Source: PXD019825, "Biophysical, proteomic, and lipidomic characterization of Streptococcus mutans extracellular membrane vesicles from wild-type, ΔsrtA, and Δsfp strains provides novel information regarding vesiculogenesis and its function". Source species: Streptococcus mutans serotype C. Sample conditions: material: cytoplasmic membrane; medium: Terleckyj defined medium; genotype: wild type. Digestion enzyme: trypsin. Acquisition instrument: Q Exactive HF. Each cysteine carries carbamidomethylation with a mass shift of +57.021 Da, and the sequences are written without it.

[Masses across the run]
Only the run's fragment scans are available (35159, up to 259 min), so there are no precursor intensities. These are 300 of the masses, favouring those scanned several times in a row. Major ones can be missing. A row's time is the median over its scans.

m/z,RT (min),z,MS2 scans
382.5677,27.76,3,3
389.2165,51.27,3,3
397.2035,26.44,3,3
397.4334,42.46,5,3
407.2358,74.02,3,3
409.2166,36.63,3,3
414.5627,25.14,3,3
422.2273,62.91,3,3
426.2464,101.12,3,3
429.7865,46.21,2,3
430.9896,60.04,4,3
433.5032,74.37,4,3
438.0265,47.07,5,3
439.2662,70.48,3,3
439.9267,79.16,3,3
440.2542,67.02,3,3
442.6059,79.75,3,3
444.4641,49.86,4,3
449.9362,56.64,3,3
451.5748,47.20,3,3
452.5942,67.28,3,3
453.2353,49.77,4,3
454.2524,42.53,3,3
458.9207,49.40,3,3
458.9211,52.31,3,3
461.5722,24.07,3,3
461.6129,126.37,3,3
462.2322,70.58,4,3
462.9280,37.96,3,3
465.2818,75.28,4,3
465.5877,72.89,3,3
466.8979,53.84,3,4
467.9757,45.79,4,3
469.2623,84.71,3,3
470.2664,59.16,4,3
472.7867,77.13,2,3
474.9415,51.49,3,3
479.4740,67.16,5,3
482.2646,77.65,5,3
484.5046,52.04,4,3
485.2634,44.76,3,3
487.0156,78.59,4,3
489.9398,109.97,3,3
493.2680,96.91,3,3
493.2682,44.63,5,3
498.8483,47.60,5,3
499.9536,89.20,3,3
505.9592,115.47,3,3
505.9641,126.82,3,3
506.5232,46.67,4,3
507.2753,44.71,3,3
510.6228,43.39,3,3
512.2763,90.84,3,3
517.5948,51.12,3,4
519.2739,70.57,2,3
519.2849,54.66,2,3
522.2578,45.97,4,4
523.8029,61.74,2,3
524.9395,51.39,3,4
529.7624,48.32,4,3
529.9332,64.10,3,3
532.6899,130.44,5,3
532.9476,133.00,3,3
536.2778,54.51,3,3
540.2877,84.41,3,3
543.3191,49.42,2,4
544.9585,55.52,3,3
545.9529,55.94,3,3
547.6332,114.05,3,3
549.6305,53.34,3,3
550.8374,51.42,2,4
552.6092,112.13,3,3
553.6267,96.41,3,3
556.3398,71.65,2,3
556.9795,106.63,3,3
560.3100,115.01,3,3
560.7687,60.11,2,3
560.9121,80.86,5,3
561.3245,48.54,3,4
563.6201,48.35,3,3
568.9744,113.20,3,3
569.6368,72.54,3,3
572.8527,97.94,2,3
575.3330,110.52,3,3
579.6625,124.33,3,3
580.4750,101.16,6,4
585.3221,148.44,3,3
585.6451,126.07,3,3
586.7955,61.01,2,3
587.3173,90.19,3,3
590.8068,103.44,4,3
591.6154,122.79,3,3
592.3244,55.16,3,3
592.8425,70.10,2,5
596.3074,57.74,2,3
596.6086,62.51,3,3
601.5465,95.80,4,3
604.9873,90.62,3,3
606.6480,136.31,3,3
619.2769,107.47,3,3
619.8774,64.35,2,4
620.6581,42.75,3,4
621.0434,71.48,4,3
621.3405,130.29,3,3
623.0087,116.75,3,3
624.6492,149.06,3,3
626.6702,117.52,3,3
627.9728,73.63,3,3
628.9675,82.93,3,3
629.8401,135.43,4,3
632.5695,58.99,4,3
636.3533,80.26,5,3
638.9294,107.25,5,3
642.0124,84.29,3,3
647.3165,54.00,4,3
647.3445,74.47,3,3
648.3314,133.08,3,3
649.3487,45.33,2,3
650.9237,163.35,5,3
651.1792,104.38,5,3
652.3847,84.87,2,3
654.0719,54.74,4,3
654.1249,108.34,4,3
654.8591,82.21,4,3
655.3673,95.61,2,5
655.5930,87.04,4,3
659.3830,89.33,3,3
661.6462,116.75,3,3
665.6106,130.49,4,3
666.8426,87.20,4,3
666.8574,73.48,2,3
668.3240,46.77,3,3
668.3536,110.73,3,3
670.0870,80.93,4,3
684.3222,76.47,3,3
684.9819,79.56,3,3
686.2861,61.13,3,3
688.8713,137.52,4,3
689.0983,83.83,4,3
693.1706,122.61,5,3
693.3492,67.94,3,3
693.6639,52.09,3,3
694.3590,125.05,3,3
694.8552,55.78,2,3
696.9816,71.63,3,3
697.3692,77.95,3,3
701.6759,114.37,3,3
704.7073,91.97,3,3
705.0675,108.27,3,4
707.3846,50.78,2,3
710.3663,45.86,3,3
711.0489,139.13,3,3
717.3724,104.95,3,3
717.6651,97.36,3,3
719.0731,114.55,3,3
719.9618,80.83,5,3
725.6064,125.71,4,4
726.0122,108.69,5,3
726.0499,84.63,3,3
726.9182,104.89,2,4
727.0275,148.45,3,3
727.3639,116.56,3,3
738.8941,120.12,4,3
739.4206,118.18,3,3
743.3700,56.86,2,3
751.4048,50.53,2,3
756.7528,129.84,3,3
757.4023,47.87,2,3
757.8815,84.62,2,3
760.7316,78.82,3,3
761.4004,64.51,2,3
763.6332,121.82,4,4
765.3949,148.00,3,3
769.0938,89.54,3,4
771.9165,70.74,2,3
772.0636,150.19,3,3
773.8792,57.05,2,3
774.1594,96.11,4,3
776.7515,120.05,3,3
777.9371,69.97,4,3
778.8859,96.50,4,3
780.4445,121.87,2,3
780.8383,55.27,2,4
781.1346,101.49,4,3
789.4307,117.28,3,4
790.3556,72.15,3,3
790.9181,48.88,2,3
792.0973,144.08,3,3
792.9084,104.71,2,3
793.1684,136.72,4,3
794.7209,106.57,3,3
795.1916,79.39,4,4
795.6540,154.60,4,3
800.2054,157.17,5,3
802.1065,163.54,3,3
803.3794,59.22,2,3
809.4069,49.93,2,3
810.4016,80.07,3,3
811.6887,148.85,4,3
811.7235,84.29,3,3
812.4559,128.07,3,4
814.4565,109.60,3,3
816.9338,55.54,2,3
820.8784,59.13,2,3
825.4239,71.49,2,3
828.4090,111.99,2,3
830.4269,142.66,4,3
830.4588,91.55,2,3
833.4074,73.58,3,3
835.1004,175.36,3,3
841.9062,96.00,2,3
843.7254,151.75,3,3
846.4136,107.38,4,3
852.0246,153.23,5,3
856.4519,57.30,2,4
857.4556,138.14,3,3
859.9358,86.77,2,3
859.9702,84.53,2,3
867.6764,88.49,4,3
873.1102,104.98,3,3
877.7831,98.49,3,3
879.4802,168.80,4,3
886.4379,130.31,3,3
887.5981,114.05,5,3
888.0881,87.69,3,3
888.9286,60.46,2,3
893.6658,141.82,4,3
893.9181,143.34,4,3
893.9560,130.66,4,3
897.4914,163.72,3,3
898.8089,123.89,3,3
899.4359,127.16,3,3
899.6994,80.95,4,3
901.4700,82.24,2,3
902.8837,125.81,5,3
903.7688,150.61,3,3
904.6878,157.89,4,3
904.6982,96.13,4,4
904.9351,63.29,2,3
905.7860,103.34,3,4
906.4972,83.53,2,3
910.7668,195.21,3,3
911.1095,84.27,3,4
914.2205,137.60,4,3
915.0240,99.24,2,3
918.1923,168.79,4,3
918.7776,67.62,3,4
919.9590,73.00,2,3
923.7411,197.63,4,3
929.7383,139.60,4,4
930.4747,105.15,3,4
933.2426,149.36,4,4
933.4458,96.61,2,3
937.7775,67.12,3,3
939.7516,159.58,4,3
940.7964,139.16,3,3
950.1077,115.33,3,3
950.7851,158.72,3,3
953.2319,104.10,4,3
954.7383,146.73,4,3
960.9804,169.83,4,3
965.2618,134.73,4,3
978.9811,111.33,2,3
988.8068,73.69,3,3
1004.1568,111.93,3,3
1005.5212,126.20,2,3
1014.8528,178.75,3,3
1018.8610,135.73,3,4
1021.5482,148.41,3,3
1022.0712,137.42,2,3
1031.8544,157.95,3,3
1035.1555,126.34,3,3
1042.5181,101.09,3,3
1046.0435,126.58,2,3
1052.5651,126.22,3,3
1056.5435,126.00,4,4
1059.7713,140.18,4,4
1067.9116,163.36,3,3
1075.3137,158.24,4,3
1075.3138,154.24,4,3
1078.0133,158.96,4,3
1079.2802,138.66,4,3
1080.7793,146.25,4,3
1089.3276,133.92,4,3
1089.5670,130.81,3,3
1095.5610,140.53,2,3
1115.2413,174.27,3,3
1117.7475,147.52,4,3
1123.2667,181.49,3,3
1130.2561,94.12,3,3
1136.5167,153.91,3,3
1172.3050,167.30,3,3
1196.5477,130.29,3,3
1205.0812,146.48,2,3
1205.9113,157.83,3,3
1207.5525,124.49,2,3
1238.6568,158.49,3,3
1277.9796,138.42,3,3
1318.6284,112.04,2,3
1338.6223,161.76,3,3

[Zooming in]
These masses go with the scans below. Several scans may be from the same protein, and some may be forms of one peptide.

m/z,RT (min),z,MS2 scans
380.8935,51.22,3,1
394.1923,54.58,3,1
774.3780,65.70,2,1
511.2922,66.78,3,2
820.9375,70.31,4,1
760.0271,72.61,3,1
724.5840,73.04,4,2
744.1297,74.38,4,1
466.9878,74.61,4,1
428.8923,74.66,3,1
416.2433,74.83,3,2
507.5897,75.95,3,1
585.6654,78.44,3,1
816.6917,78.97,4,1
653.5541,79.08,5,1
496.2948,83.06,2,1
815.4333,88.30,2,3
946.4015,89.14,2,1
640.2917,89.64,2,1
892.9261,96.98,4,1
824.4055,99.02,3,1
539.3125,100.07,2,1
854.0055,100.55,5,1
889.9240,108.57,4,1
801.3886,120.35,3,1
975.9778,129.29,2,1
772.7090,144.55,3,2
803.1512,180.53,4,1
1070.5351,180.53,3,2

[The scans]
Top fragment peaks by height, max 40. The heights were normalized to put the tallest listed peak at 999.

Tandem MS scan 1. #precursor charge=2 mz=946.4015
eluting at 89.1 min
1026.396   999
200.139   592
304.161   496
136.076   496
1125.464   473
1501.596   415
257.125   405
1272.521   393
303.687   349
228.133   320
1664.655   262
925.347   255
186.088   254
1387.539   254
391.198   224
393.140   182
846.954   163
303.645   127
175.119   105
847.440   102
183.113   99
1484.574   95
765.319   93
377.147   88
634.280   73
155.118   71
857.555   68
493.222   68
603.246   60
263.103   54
Possible peptides:
1. NLYNDFVTCMNTDER (secure)
Fragment matches: y1 175.119 | y2 304.161 | y5 634.280 | y6 765.319 | y7 925.347 | y8 1026.396 | y9 1125.464 | y10 1272.521 | y11 1387.539 | y12 1501.596 | y13 1664.655 | b2 228.133 | b3 391.198 | y12-NH3 1484.574 | b5-NH3 603.246 | a2 200.139 | internal-DF 263.103 | internal-NDF 377.147 | internal-YND 393.140 | Imm-Y 136.076

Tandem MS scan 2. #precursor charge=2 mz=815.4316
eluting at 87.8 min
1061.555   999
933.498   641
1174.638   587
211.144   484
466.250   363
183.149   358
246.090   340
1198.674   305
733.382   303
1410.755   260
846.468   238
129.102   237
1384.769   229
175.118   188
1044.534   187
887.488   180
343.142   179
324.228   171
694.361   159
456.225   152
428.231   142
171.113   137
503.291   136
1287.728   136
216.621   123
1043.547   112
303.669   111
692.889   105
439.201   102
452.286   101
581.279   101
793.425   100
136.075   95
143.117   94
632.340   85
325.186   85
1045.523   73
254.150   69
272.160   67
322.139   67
Possible peptides:
1. MNPLIQSLTESQLR (secure)
Fragment matches: y1 175.118 | y4 503.291 | y5 632.340 | y6 733.382 | y7 846.468 | y8 933.498 | y9 1061.555 | y10 1174.638 | y11 1287.728 | y12 1384.769 | y12²⁺ 692.889 | b2 246.090 | b3 343.142 | b4 456.225 | y9-H2O 1043.547 | y9-NH3 1044.534 | b4-NH3 439.201 | a4 428.231 | internal-PL-CO 183.149 | internal-PL 211.144 | internal-PLI 324.228 | internal-NPL 325.186 | internal-PLIQ 452.286
Probably co-isolated: VATSIYGTIKPDPTLGQTIEIAR (3+, m/z 815.45): b2 171.113 | b3 272.160 | y8 887.488 | y11 1198.674 | y13 1410.755

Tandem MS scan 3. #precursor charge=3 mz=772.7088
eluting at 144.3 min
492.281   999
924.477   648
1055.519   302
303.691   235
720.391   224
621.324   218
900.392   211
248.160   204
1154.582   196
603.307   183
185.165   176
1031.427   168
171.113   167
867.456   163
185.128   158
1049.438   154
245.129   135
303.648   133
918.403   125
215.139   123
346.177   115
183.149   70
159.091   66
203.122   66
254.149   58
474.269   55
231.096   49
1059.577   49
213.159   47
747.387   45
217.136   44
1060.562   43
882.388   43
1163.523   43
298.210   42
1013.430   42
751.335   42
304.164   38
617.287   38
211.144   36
Possible peptides:
1. GLTESEATEMIVMGFVEPFTK (secure)
Fragment matches: y2 248.160 | y4 492.281 | y5 621.324 | y6 720.391 | y7 867.456 | y8 924.477 | y9 1055.519 | y10 1154.582 | b2 171.113 | b6 617.287 | b9 918.403 | b10 1049.438 | y4-H2O 474.269 | y5-H2O 603.307 | b3-H2O 254.149 | b9-H2O 900.392 | b10-H2O 1031.427 | internal-IV-CO 185.165 | internal-IV 213.159 | internal-LT 215.139 | internal-MI-CO 217.136 | internal-TE 231.096 | internal-MI 245.129 | internal-GFV 304.164 | internal-PFT 346.177

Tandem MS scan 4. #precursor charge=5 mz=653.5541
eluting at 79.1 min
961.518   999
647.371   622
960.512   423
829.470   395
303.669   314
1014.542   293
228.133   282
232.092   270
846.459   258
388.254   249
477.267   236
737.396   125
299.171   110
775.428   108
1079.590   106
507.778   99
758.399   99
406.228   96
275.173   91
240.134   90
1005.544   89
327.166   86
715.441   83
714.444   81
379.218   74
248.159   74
Possible peptides:
1. VQTMSQTLVNHKNDVLVGIATPAAQGLASATK (probable)
Fragment matches: y2 248.159 | y4 406.228 | y5 477.267 | y7 647.371 | y8 775.428 | y9 846.459 | y11²⁺ 507.778 | b2 228.133 | y8-NH3 758.399 | y8-H2O²⁺ 379.218 | internal-PAA 240.134 | internal-QGL 299.171

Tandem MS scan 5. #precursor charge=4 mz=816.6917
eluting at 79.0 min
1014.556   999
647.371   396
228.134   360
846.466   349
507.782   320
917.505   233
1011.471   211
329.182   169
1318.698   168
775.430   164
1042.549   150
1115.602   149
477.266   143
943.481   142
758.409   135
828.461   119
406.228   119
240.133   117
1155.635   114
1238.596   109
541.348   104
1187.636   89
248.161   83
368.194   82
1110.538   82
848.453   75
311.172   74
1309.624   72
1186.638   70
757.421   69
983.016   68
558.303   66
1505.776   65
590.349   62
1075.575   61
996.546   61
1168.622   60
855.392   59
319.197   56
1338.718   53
Same neutral mass as scan 4, at another charge and at about the same time. Recurring here: scan 4's b2, y2, y4, y5, y7, y8, y9 and y11²⁺.
Possible peptides:
1. VQTMSQTLVNHKNDVLVGIATPAAQGLASATK (probable)
Fragment matches: y2 248.161 | y3 319.197 | y4 406.228 | y5 477.266 | y6 590.349 | y7 647.371 | y8 775.430 | y9 846.466 | y10 917.505 | y11 1014.556 | y11²⁺ 507.782 | y12 1115.602 | y12²⁺ 558.303 | y13 1186.638 | b2 228.134 | b3 329.182 | b18²⁺ 983.016 | y8-H2O 757.421 | y8-NH3 758.409 | y9-H2O 828.461 | y11-H2O 996.546 | y13-H2O 1168.622 | b3-H2O 311.172 | internal-PAA 240.133 | internal-PAAQ 368.194 | y13 isotope 1187.636
Probably co-isolated: KWYIVDATDVPLGR (2+, m/z 816.94): y5 541.348 | y9 943.481 | y10 1042.549 | y11 1155.635 | y12 1318.698

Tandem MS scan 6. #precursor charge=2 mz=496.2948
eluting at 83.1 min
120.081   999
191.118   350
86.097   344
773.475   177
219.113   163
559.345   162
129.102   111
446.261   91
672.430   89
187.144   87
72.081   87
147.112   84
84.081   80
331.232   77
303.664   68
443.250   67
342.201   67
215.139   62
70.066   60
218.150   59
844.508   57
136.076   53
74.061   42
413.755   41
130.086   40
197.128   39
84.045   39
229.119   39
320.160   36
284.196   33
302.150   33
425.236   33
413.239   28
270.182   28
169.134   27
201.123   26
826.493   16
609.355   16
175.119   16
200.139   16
Possible peptides:
1. FATLLDLAK (secure)
Fragment matches: y1 147.112 | y2 218.150 | y3 331.232 | y4 446.261 | y5 559.345 | y6 672.430 | y7 773.475 | y8 844.508 | b2 219.113 | b3 320.160 | y1-H2O 129.102 | y1-NH3 130.086 | y2-H2O 200.139 | y2-NH3 201.123 | y8-H2O²⁺ 413.755 | b3-H2O 302.150 | a2 191.118 | internal-TL-CO 187.144 | internal-TL-H2O 197.128 | internal-TL 215.139 | internal-LD 229.119 | internal-LLD 342.201 | internal-LDLA 413.239 | internal-TLLD 443.250 | Imm-T 74.061 | Imm-K-NH3 84.081 | Imm-L/I 86.097 | Imm-F 120.081

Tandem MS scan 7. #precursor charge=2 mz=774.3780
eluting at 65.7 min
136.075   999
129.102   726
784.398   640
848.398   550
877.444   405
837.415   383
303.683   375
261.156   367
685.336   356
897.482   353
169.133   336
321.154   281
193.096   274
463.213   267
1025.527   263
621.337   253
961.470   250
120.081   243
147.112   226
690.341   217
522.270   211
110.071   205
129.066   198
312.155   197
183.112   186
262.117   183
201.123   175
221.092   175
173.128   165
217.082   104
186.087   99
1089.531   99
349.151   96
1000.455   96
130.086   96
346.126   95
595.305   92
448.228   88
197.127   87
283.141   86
Possible peptides:
1. ISEEQLYYLM[Oxidation]SR (secure)
Fragment matches: y4 522.270 | y5 685.336 | y6 848.398 | y7 961.470 | y8 1089.531 | b2 201.123 | y5-CH4SO 621.337 | y6-CH4SO 784.398 | y7-CH4SO 897.482 | b2-H2O 183.112 | b3-H2O 312.155 | a2 173.128 | internal-SEE 346.126 | Imm-Y 136.075
Probably co-isolated: GAGYVLKDQATNTYFNISDNK (3+, m/z 773.71): b2 129.066 | y1 147.112 | b3 186.087 | y2 261.156 | b4 349.151 | y4 463.213 | y6 690.341

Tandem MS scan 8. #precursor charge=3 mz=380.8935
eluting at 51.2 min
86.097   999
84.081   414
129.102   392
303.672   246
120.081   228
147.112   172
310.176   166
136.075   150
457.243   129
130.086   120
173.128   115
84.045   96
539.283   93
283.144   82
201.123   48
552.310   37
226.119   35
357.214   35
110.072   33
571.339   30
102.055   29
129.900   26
Possible peptides:
1. LKSLEIFYK (secure)
Fragment matches: y1 147.112 | y2 310.176 | y3 457.243 | b5 571.339 | y1-H2O 129.102 | y1-NH3 130.086 | internal-SL-CO 173.128 | internal-SL 201.123 | Imm-E-H2O 84.045 | Imm-K-NH3 84.081 | Imm-L/I 86.097 | Imm-E 102.055 | Imm-F 120.081 | Imm-Y 136.075

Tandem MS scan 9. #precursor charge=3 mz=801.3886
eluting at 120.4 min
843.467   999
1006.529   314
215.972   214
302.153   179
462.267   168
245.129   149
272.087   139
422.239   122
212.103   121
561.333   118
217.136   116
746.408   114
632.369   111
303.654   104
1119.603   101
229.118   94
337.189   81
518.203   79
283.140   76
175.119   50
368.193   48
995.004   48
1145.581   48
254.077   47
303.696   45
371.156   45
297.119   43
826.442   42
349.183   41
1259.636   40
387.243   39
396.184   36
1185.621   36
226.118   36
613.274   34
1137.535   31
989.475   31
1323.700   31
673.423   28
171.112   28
Possible peptides:
1. DSSVELMTTDGFLYPNAVLSSR (secure)
Fragment matches: y1 175.119 | y3 349.183 | y4 462.267 | y5 561.333 | y6 632.369 | y7 746.408 | y8 843.467 | y8²⁺ 422.239 | y9 1006.529 | y10 1119.603 | y12 1323.700 | b5 518.203 | y8-NH3 826.442 | b3-H2O 272.087 | b4-H2O 371.156 | b6-H2O 613.274 | internal-AV 171.112 | internal-PN 212.103 | internal-LM-CO 217.136 | internal-VE 229.118 | internal-LM 245.129 | internal-PNA 283.140

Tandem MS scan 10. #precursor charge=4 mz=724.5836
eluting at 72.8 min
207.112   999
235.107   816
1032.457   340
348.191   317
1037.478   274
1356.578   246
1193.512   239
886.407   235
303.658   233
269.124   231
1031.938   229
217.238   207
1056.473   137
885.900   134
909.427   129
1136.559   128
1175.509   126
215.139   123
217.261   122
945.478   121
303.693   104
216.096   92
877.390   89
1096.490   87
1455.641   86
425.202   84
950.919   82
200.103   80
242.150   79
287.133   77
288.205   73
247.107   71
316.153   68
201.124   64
Possible peptides:
1. AYLAGASAQYESEVVYHNMKEEYDK (probable)
Fragment matches: y3 425.202 | y8 1056.473 | y9 1193.512 | y10 1356.578 | y11 1455.641 | y14²⁺ 885.900 | y16²⁺ 1031.938 | b2 235.107 | b3 348.191 | y9-H2O 1175.509 | y14-NH3²⁺ 877.390 | a2 207.112 | internal-AQ 200.103 | internal-GAS 216.096 | internal-LAG 242.150 | internal-SAQ-H2O 269.124 | internal-SAQ 287.133 | y14²⁺ isotope 886.407

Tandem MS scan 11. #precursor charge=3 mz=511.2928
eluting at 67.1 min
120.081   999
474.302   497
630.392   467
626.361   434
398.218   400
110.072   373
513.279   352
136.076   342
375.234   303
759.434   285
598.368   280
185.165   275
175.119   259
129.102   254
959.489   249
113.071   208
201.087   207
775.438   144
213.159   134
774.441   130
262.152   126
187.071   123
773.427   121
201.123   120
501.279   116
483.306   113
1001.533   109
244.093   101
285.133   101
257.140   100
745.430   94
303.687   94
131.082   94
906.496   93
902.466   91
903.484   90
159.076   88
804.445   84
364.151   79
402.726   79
Possible peptides:
1. ERVQIFEGVVISR (secure)
Fragment matches: y1 175.119 | y2 262.152 | y3 375.234 | y4 474.302 | y6 630.392 | y7 759.434 | y8 906.496 | b4 513.279 | b4²⁺ 257.140 | b5 626.361 | b6 773.427 | b7 902.466 | b8 959.489 | a5 598.368 | a6 745.430 | internal-EG-CO 159.076 | internal-VI-CO 185.165 | internal-EG 187.071 | internal-IS 201.123 | internal-VI 213.159 | Imm-F 120.081

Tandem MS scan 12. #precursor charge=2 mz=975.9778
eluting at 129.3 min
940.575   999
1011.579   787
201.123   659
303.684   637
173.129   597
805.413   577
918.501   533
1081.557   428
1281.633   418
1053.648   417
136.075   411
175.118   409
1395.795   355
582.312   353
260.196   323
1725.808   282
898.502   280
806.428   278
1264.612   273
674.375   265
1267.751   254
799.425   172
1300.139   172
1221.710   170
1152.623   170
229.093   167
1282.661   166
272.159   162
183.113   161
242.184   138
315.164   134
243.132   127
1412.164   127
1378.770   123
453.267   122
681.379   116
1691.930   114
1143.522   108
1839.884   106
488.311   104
Possible peptides: no peptide assigned
Part of the spectrum fits: KISNIQDVLPLLEEVLK (2+, m/z 976.08): b2 242.184 | y2 260.196 | y4 488.311 | b7 799.425 | b8 898.502 | y8 940.575 | b9 1011.579 | y11 1267.751

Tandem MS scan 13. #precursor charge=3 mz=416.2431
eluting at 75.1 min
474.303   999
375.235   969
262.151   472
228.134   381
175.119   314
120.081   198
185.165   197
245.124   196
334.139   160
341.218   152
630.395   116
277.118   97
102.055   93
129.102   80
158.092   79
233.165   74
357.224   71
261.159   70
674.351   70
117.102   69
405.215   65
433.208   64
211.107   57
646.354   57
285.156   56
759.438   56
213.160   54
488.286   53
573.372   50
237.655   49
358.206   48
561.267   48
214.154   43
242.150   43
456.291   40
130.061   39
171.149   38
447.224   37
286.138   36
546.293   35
Relative to scan 11, this peptide measures about 285.15 Da lighter. Recurring here: scan 11's y1, y2, y3, y4, y6 and y7. Moved by the same mass: scan 11's b4 to 228.134 (b2 here), b5 to 341.218 (b3 here), b6 to 488.286 (b4 here), b8 to 674.351 (b6 here).
Possible peptides:
1. VQIFEGVVISR (secure)
Fragment matches: y1 175.119 | y2 262.151 | y3 375.235 | y4 474.303 | y4²⁺ 237.655 | y5 573.372 | y6 630.395 | y7 759.438 | b2 228.134 | b3 341.218 | b4 488.286 | b6 674.351 | y1-NH3 158.092 | y2-NH3 245.124 | y3-H2O 357.224 | y3-NH3 358.206 | y4-H2O 456.291 | b2-NH3 211.107 | a6 646.354 | internal-VI-CO 185.165 | internal-VI 213.160 | internal-QI-CO 214.154 | internal-IF-CO 233.165 | internal-QI 242.150 | internal-IF 261.159 | internal-FE 277.118 | internal-EGV 286.138 | internal-FEG 334.139 | internal-FEGV 433.208 | internal-IFEG 447.224 | Imm-E 102.055 | Imm-F 120.081

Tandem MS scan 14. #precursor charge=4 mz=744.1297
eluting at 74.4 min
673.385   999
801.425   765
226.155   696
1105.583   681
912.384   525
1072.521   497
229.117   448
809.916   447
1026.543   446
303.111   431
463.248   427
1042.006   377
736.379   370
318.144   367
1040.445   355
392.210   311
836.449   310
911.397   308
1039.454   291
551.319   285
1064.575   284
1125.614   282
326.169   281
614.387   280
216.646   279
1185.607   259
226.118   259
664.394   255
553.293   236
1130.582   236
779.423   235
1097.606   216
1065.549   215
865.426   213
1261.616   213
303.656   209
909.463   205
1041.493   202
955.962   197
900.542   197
Possible peptides:
1. VEPKPIDIGDYQFGFHDDVKPIASTGK (secure)
Fragment matches: y4 392.210 | y5 463.248 | y7 673.385 | y9 900.542 | y11 1130.582 | y14²⁺ 736.379 | y15²⁺ 809.916 | y19²⁺ 1041.493 | b2 229.117 | b3 326.169 | b5 551.319 | b6 664.394 | b7 779.423 | b10 1064.575 | y16-NH3²⁺ 865.426
Probably co-isolated: NGMIYATDTLNFK (2+, m/z 744.37): b3 303.111 | y8 909.463 | y9 1072.521 | y10 1185.607

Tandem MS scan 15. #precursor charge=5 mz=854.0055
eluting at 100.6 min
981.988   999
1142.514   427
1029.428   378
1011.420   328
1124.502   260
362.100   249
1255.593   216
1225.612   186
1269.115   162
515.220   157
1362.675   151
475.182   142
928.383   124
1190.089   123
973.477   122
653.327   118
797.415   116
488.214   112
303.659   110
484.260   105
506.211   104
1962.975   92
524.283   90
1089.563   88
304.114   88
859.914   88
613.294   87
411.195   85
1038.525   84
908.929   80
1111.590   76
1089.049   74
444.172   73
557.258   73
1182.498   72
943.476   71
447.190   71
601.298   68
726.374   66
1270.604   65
Possible peptides:
1. SVSHIECDTIIMDDISASDTIPFNEIHNSQVALEHEAK (secure)
Fragment matches: y4 484.260 | y5 613.294 | y6 726.374 | y7 797.415 | y10 1111.590 | y11 1225.612 | y12 1362.675 | y15²⁺ 859.914 | y17 1962.975 | y17²⁺ 981.988 | y18²⁺ 1038.525 | y19²⁺ 1089.049 | y21²⁺ 1190.089 | y23²⁺ 1269.115 | b4 411.195 | b5 524.283 | b6 653.327 | b8 928.383 | b9 1029.428 | b9²⁺ 515.220 | b10 1142.514 | b11 1255.593 | y17-NH3²⁺ 973.477 | b9-H2O 1011.420 | b9-H2O²⁺ 506.211 | b10-H2O 1124.502 | internal-SDT 304.114 | internal-MDD 362.100 | internal-IMDD 475.182 | internal-PFNE 488.214 | internal-PFNEI 601.298

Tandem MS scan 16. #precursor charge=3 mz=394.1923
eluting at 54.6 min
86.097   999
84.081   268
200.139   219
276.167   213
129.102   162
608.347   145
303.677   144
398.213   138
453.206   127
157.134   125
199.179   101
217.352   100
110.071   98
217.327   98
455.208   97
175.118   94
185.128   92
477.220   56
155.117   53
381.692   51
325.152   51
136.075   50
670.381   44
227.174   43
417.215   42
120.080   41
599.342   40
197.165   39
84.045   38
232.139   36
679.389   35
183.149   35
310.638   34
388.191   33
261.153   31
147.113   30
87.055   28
Possible peptides: no reliable match
Part of the spectrum fits: KVEELALLAPLHNK (4+, m/z 394.49): y1 147.113 | y3 398.213 | b5 599.342 | y5 608.347 | b6 670.381 | y6 679.389

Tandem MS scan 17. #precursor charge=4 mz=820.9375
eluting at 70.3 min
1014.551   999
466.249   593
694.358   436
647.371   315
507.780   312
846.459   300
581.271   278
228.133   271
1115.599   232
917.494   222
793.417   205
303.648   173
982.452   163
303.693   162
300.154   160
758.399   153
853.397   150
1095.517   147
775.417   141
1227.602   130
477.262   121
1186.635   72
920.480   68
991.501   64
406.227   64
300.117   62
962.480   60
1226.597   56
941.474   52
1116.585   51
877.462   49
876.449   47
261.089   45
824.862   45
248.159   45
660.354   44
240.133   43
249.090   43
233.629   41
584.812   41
Possible peptides:
1. VQTM[Oxidation]SQTLVNHKN[Deamidated]DVLVGIATPAAQGLASATK (outside chance)
2. VQTM[Oxidation]SQTLVNHKNDVLVGIATPAAQGLASATK as its M+1 isotope (outside chance)
3. VQTM[Oxidation]SQTLVN[Deamidated]HKNDVLVGIATPAAQGLASATK (outside chance)
4. VQTM[Oxidation]SQ[Deamidated]TLVNHKNDVLVGIATPAAQGLASATK (outside chance)
The 1 Da shift has two readings: isotope or deamidation.
Fragment matches, assuming the first: y2 248.159 | y4 406.227 | y5 477.262 | y7 647.371 | y9 846.459 | y10 917.494 | y11 1014.551 | y11²⁺ 507.780 | y12 1115.599 | y13 1186.635 | b2 228.133 | b18²⁺ 991.501 | y8-NH3 758.399 | y13-H2O²⁺ 584.812 | internal-PAA 240.133 | internal-TM[Oxidation] 249.090

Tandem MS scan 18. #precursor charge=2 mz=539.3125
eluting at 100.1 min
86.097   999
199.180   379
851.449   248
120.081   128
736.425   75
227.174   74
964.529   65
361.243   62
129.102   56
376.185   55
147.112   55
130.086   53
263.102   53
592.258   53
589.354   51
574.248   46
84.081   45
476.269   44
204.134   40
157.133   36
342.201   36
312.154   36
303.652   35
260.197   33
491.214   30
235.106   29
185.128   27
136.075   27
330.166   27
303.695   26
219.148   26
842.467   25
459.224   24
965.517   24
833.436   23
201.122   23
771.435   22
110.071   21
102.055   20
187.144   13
Possible peptides:
1. LLDFLDTIK (secure)
Fragment matches: y1 147.112 | y2 260.197 | y3 361.243 | y4 476.269 | y5 589.354 | y6 736.425 | y7 851.449 | y8 964.529 | b2 227.174 | b3 342.201 | y1-H2O 129.102 | y1-NH3 130.086 | y7-H2O 833.436 | a2 199.180 | internal-DF-CO 235.106 | internal-DF 263.102 | internal-LDT-H2O 312.154 | internal-LDT 330.166 | internal-LDF 376.185 | internal-DFLD 491.214 | Imm-K-NH3 84.081 | Imm-L/I 86.097 | Imm-F 120.081

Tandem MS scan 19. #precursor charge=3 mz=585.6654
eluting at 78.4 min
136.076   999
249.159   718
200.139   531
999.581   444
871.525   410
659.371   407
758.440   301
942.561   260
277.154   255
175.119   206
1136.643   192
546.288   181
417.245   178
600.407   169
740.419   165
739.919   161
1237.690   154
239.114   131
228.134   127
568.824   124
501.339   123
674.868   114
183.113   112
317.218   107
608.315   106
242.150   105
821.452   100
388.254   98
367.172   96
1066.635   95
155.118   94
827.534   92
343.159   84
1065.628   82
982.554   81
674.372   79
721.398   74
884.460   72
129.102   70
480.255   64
Possible peptides:
1. LYLQTHQLVLELER (secure)
Fragment matches: y1 175.119 | y3 417.245 | y4 546.288 | y5 659.371 | y6 758.440 | y7 871.525 | y8 999.581 | y9 1136.643 | y9²⁺ 568.824 | y10 1237.690 | y12²⁺ 739.919 | y13²⁺ 821.452 | b2 277.154 | b7 884.460 | y8-NH3 982.554 | y11-H2O²⁺ 674.372 | y11-NH3²⁺ 674.868 | a2 249.159 | internal-TH 239.114 | internal-LQ 242.150 | internal-QTH 367.172 | internal-LQTH 480.255 | Imm-Y 136.076 | y12²⁺ isotope 740.419

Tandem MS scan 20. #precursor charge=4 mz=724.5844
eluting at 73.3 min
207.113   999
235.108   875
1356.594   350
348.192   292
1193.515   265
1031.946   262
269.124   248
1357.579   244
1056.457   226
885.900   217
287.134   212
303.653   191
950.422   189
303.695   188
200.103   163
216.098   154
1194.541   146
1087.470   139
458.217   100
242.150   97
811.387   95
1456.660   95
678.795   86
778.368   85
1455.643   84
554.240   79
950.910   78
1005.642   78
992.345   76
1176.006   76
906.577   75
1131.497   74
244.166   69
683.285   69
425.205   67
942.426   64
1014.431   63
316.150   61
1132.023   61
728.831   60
Same precursor as scan 10. Recurring here: scan 10's b3, y3, y8, y9, y10, y11, y14²⁺ and y16²⁺.
Possible peptides:
1. AYLAGASAQYESEVVYHNMKEEYDK (secure)
Fragment matches: y3 425.205 | y4 554.240 | y5 683.285 | y6 811.387 | y7 942.426 | y8 1056.457 | y9 1193.515 | y10 1356.594 | y10²⁺ 678.795 | y11 1455.643 | y14²⁺ 885.900 | y15²⁺ 950.422 | y16²⁺ 1031.946 | y18²⁺ 1131.497 | b2 235.108 | b3 348.192 | y17-NH3²⁺ 1087.470 | b12-H2O 1194.541 | a2 207.113 | internal-AQ 200.103 | internal-GAS 216.098 | internal-LAG 242.150 | internal-SAQ-H2O 269.124 | internal-SAQ 287.134 | internal-SEV 316.150

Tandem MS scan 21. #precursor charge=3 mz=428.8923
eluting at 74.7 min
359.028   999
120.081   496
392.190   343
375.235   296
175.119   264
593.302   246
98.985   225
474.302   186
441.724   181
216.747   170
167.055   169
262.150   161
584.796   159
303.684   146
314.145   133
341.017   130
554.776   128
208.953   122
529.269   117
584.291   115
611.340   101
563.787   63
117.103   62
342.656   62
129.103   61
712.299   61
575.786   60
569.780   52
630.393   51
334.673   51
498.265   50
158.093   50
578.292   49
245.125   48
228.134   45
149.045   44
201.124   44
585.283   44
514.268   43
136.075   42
Relative to scan 13, this peptide measures about 37.95 Da heavier. Recurring here: scan 13's b2, y1, y2, y3, y4 and y6. Moved by the same mass: that scan's b6 to 712.299.
Possible peptides:
1. VQIFEGVVISR with a calcium ion in place of two protons (+37.947 Da) (unlocalised) (probable)
Fragment matches: y1 175.119 | y2 262.150 | y3 375.235 | y4 474.302 | y6 630.393 | y9²⁺ 529.269 | y10²⁺ 593.302 | b2 228.134 | b6 712.299 | y1-NH3 158.093 | y2-NH3 245.125 | y10-H2O²⁺ 584.291 | Imm-F 120.081 | y10-H2O²⁺ isotope 584.796

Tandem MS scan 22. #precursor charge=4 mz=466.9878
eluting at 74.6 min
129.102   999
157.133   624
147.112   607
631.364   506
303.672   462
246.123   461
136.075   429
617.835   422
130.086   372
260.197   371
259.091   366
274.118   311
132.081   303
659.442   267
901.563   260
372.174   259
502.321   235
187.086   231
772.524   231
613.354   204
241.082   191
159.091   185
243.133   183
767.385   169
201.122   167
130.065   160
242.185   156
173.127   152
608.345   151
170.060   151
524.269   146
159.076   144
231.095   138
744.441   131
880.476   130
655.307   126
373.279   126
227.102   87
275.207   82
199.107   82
Possible peptides:
1. SWEEVPEKIKDTFEK (probable)
Fragment matches: y1 147.112 | y4 524.269 | y6 767.385 | y7 880.476 | y10²⁺ 617.835 | b2 274.118 | y1-H2O 129.102 | y1-NH3 130.086 | a2 246.123 | Imm-W 159.091

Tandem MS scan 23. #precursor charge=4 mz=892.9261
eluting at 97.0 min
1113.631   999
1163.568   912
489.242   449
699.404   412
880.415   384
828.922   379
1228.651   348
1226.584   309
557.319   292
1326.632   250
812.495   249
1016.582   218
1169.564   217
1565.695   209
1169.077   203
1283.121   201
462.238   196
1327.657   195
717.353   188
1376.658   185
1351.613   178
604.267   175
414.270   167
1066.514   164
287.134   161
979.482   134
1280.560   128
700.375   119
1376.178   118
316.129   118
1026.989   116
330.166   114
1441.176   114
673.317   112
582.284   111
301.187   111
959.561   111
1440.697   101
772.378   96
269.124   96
Possible peptides:
1. AMTNATVEWIDGNLGAHTTMKYPSVYLDGEGAR (probable)
Fragment matches: y5 489.242 | y6 604.267 | y7 717.353 | y8 880.415 | y9 979.482 | y10 1066.514 | y11 1163.568 | y11²⁺ 582.284 | y12 1326.632 | y19²⁺ 1026.989 | y22²⁺ 1169.077 | y23²⁺ 1226.584 | y24²⁺ 1283.121 | y26²⁺ 1440.697 | internal-TNA-H2O 269.124 | internal-TNA 287.134 | internal-EW 316.129 | internal-TVE 330.166 | internal-TTMK 462.238

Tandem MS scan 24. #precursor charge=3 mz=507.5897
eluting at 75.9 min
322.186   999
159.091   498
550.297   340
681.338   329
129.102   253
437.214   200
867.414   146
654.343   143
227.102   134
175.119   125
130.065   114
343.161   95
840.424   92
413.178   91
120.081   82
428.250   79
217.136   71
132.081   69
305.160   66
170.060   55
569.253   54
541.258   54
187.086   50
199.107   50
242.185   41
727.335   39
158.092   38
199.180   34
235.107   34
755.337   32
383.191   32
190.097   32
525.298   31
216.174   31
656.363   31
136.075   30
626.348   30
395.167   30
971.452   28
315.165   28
Possible peptides:
1. IKGEPEWMLDFR (secure)
Fragment matches: y1 175.119 | y2 322.186 | y3 437.214 | y4 550.297 | y5 681.338 | y6 867.414 | b2 242.185 | b4 428.250 | b5 525.298 | b6 654.343 | b7 840.424 | y1-NH3 158.092 | y2-NH3 305.160 | a6 626.348 | internal-EP-CO 199.107 | internal-EP 227.102 | internal-KGE 315.165 | internal-PEW 413.178 | Imm-F 120.081 | Imm-W 159.091

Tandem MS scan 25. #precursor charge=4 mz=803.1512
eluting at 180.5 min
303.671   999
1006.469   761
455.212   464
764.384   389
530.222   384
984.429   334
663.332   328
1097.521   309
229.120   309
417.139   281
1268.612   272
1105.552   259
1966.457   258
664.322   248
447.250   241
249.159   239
Possible peptides:
1. WDDLPELDLYLDQVLLYVNQTTDAAASK (probable)
Fragment matches: y5 447.250 | y7 663.332 | y8 764.384 | y10 1006.469 | y11 1105.552 | y12 1268.612 | b3 417.139 | b4 530.222 | b8 984.429 | b9 1097.521 | internal-DL 229.120 | internal-DLPE 455.212

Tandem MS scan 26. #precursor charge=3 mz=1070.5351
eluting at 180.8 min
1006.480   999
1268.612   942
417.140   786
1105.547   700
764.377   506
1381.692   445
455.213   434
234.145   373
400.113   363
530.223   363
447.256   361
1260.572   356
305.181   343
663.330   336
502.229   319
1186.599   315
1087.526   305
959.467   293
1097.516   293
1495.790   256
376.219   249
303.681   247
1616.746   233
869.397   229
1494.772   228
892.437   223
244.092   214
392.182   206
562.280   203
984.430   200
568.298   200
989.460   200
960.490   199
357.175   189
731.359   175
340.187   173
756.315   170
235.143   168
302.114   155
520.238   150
Same neutral mass as scan 25, in a different charge state and at about the same time. Shared peaks include scan 25's b8, b9, y5, y7, y8, y10, y11 and y12.
Possible peptides:
1. WDDLPELDLYLDQVLLYVNQTTDAAASK (secure)
Fragment matches: y2 234.145 | y3 305.181 | y4 376.219 | y5 447.256 | y6 562.280 | y7 663.330 | y8 764.377 | y9 892.437 | y10 1006.480 | y11 1105.547 | y12 1268.612 | y13 1381.692 | y14 1494.772 | b2 302.114 | b3 417.140 | b4 530.223 | b6 756.315 | b7 869.397 | b8 984.430 | b9 1097.516 | b10 1260.572 | b13 1616.746 | y10-NH3 989.460 | y11-H2O 1087.526 | a4 502.229 | internal-DQ 244.092 | internal-LPE 340.187 | internal-LDQ 357.175 | internal-DLY 392.182 | internal-DLPE 455.213 | internal-YLDQ 520.238 | internal-PELDL 568.298 | internal-PELDLY 731.359

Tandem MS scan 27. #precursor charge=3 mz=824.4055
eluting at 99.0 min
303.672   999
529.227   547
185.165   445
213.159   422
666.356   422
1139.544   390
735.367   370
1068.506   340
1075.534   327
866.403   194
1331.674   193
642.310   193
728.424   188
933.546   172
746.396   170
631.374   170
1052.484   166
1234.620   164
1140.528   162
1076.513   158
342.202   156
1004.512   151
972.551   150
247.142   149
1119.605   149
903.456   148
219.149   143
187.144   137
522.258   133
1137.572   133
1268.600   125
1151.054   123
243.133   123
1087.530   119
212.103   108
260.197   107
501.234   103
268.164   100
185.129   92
Possible peptides:
1. VLEYSVPSTNEIATTMNVM[Oxidation]LDK (probable)
Fragment matches: y4 522.258 | y6 735.367 | y7 866.403 | y9 1068.506 | y10 1139.544 | b2 213.159 | b3 342.202 | y8-CH4SO 903.456 | y9-CH4SO 1004.512 | y11-H2O 1234.620 | a2 185.165 | internal-PSTNE 529.227 | internal-PSTNEI 642.310

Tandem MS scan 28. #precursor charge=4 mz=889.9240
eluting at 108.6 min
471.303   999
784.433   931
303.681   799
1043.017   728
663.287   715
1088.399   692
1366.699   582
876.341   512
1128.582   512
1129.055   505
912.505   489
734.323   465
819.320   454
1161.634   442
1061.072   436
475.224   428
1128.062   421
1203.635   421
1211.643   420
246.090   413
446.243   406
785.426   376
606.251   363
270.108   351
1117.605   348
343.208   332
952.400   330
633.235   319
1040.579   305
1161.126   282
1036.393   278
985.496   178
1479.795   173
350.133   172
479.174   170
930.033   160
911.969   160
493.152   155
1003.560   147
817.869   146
Possible peptides:
1. M[Oxidation]PMQEWGPDLTGIDFDDIIYYQKPTDKPAR (favoured)
2. MPM[Oxidation]QEWGPDLTGIDFDDIIYYQKPTDKPAR (outside chance)
The peaks do not settle the modification site.
Fragment matches, assuming the first: y3 343.208 | y4 471.303 | y7 784.433 | y9 1040.579 | y10 1203.635 | y11 1366.699 | y12 1479.795 | y15²⁺ 911.969 | y16²⁺ 985.496 | y17²⁺ 1043.017 | y19²⁺ 1128.062 | b5 633.235 | b6 819.320 | b7 876.341 | b9 1088.399 | internal-GPD 270.108 | internal-DFDD 493.152

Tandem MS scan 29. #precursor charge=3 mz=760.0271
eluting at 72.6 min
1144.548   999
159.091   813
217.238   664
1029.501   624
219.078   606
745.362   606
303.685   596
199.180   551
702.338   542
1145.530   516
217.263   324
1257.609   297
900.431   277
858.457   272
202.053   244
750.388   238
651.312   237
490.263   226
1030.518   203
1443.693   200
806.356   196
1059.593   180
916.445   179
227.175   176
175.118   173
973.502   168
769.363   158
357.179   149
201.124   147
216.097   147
Possible peptides:
1. AM[Oxidation]TNATVEWIDGNLGAHTTMK as its M+1 isotope (probable)
Fragment matches: y7 745.362 | y8 858.457 | y10 1029.501 | y11 1144.548 | y12 1257.609 | y13 1443.693 | b2 219.078 | internal-TV 201.124 | internal-TN 216.097 | Imm-W 159.091

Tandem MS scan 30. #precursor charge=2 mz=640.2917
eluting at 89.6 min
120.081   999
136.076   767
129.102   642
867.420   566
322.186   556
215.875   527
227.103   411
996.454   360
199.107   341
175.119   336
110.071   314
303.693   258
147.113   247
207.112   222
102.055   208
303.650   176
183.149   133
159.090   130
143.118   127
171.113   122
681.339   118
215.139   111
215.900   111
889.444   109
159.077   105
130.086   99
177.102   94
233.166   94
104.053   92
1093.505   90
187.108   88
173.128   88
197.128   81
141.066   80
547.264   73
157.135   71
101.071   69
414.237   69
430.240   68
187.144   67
Against scan 24, the neutral mass is about 241.18 Da lighter. The peaks in common include that scan's y1, y2, y5 and y6.
Possible peptides:
1. GEPEWMLDFR (secure)
Fragment matches: y1 175.119 | y2 322.186 | y5 681.339 | y6 867.420 | y7 996.454 | y8 1093.505 | y8²⁺ 547.264 | a2 159.077 | Imm-E 102.055 | Imm-M 104.053 | Imm-F 120.081 | Imm-W 159.090

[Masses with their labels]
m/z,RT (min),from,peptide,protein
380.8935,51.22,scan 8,LKSLEIFYK,sufB
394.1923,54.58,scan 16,unassigned,-
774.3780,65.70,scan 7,ISEEQLYYLM[Oxidation]SR,sufB
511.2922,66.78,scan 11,ERVQIFEGVVISR,rplS
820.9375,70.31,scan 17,VQTM[Oxidation]SQTLVNHKN[Deamidated]DVLVGIATPAAQGLASATK (uncertain),ABC transporter substrate-binding protein (A0AAX1K2Z9)
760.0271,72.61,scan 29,AM[Oxidation]TNATVEWIDGNLGAHTTMK as its M+1 isotope,sufB
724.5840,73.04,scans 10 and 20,AYLAGASAQYESEVVYHNMKEEYDK,sufB
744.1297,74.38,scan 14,VEPKPIDIGDYQFGFHDDVKPIASTGK,sufB
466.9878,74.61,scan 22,SWEEVPEKIKDTFEK,sufB
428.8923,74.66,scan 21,"VQIFEGVVISR, carrying a calcium ion in place of two protons (+37.947 Da) at an undetermined site",rplS
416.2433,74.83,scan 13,VQIFEGVVISR,rplS
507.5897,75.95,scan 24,IKGEPEWMLDFR,sufB
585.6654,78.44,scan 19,LYLQTHQLVLELER,DUF1836 domain-containing protein (A0AAX1K5D8)
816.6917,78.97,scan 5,VQTMSQTLVNHKNDVLVGIATPAAQGLASATK,ABC transporter substrate-binding protein (A0AAX1K2Z9)
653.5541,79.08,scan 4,VQTMSQTLVNHKNDVLVGIATPAAQGLASATK,ABC transporter substrate-binding protein (A0AAX1K2Z9)
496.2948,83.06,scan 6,FATLLDLAK,coaA
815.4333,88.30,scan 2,MNPLIQSLTESQLR,rplS
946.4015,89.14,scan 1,NLYNDFVTCMNTDER,DUF1836 domain-containing protein (A0AAX1K5D8)
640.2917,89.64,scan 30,GEPEWMLDFR,sufB
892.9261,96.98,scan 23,AMTNATVEWIDGNLGAHTTMKYPSVYLDGEGAR,sufB
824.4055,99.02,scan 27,VLEYSVPSTNEIATTMNVM[Oxidation]LDK,ABC transporter substrate-binding protein (A0AAX1K2Z9)
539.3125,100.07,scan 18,LLDFLDTIK,coaA
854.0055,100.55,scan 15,SVSHIECDTIIMDDISASDTIPFNEIHNSQVALEHEAK,sufB
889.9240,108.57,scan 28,M[Oxidation]PMQEWGPDLTGIDFDDIIYYQKPTDKPAR (site uncertain),sufB
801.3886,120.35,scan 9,DSSVELMTTDGFLYPNAVLSSR,coaA
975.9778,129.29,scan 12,unassigned,-
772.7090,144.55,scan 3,GLTESEATEMIVMGFVEPFTK,sufB
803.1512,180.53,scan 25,WDDLPELDLYLDQVLLYVNQTTDAAASK,DUF1836 domain-containing protein (A0AAX1K5D8)
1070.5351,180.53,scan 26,WDDLPELDLYLDQVLLYVNQTTDAAASK,DUF1836 domain-containing protein (A0AAX1K5D8)

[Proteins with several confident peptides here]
- Scans 1, 19, 25 and 26: 3 peptides of DUF1836 domain-containing protein (IGS65_003490, A0AAX1K5D8). These scans cover residues 9-36, 100-114 and 130-143 of its 156 residues.
- Scans 2, 11, 13 and 21: 3 peptides of Large ribosomal subunit protein bL19 (rplS, Q8DTP5). These scans cover residues 1-14 and 38-50 of its 115 residues.
- Scans 3, 7, 8, 10, 14, 15, 20, 22, 23, 24, 28, 29 and 30: 12 peptides of Fe-S cluster assembly protein SufB (sufB, A0AAX1K1K6). These scans cover residues 7-33, 46-111, 120-144, 284-316, 375-412 and 416-448 of its 471 residues.
- Scans 4, 5, 17 and 27: 2 peptides of ABC transporter substrate-binding protein (IGS65_001420, A0AAX1K2Z9). These scans cover residues 87-118 and 201-222 of its 333 residues.
- Scans 6, 9 and 18: 3 peptides of Pantothenate kinase (coaA, Q8DU31). These scans cover residues 114-135, 152-160 and 234-242 of its 306 residues.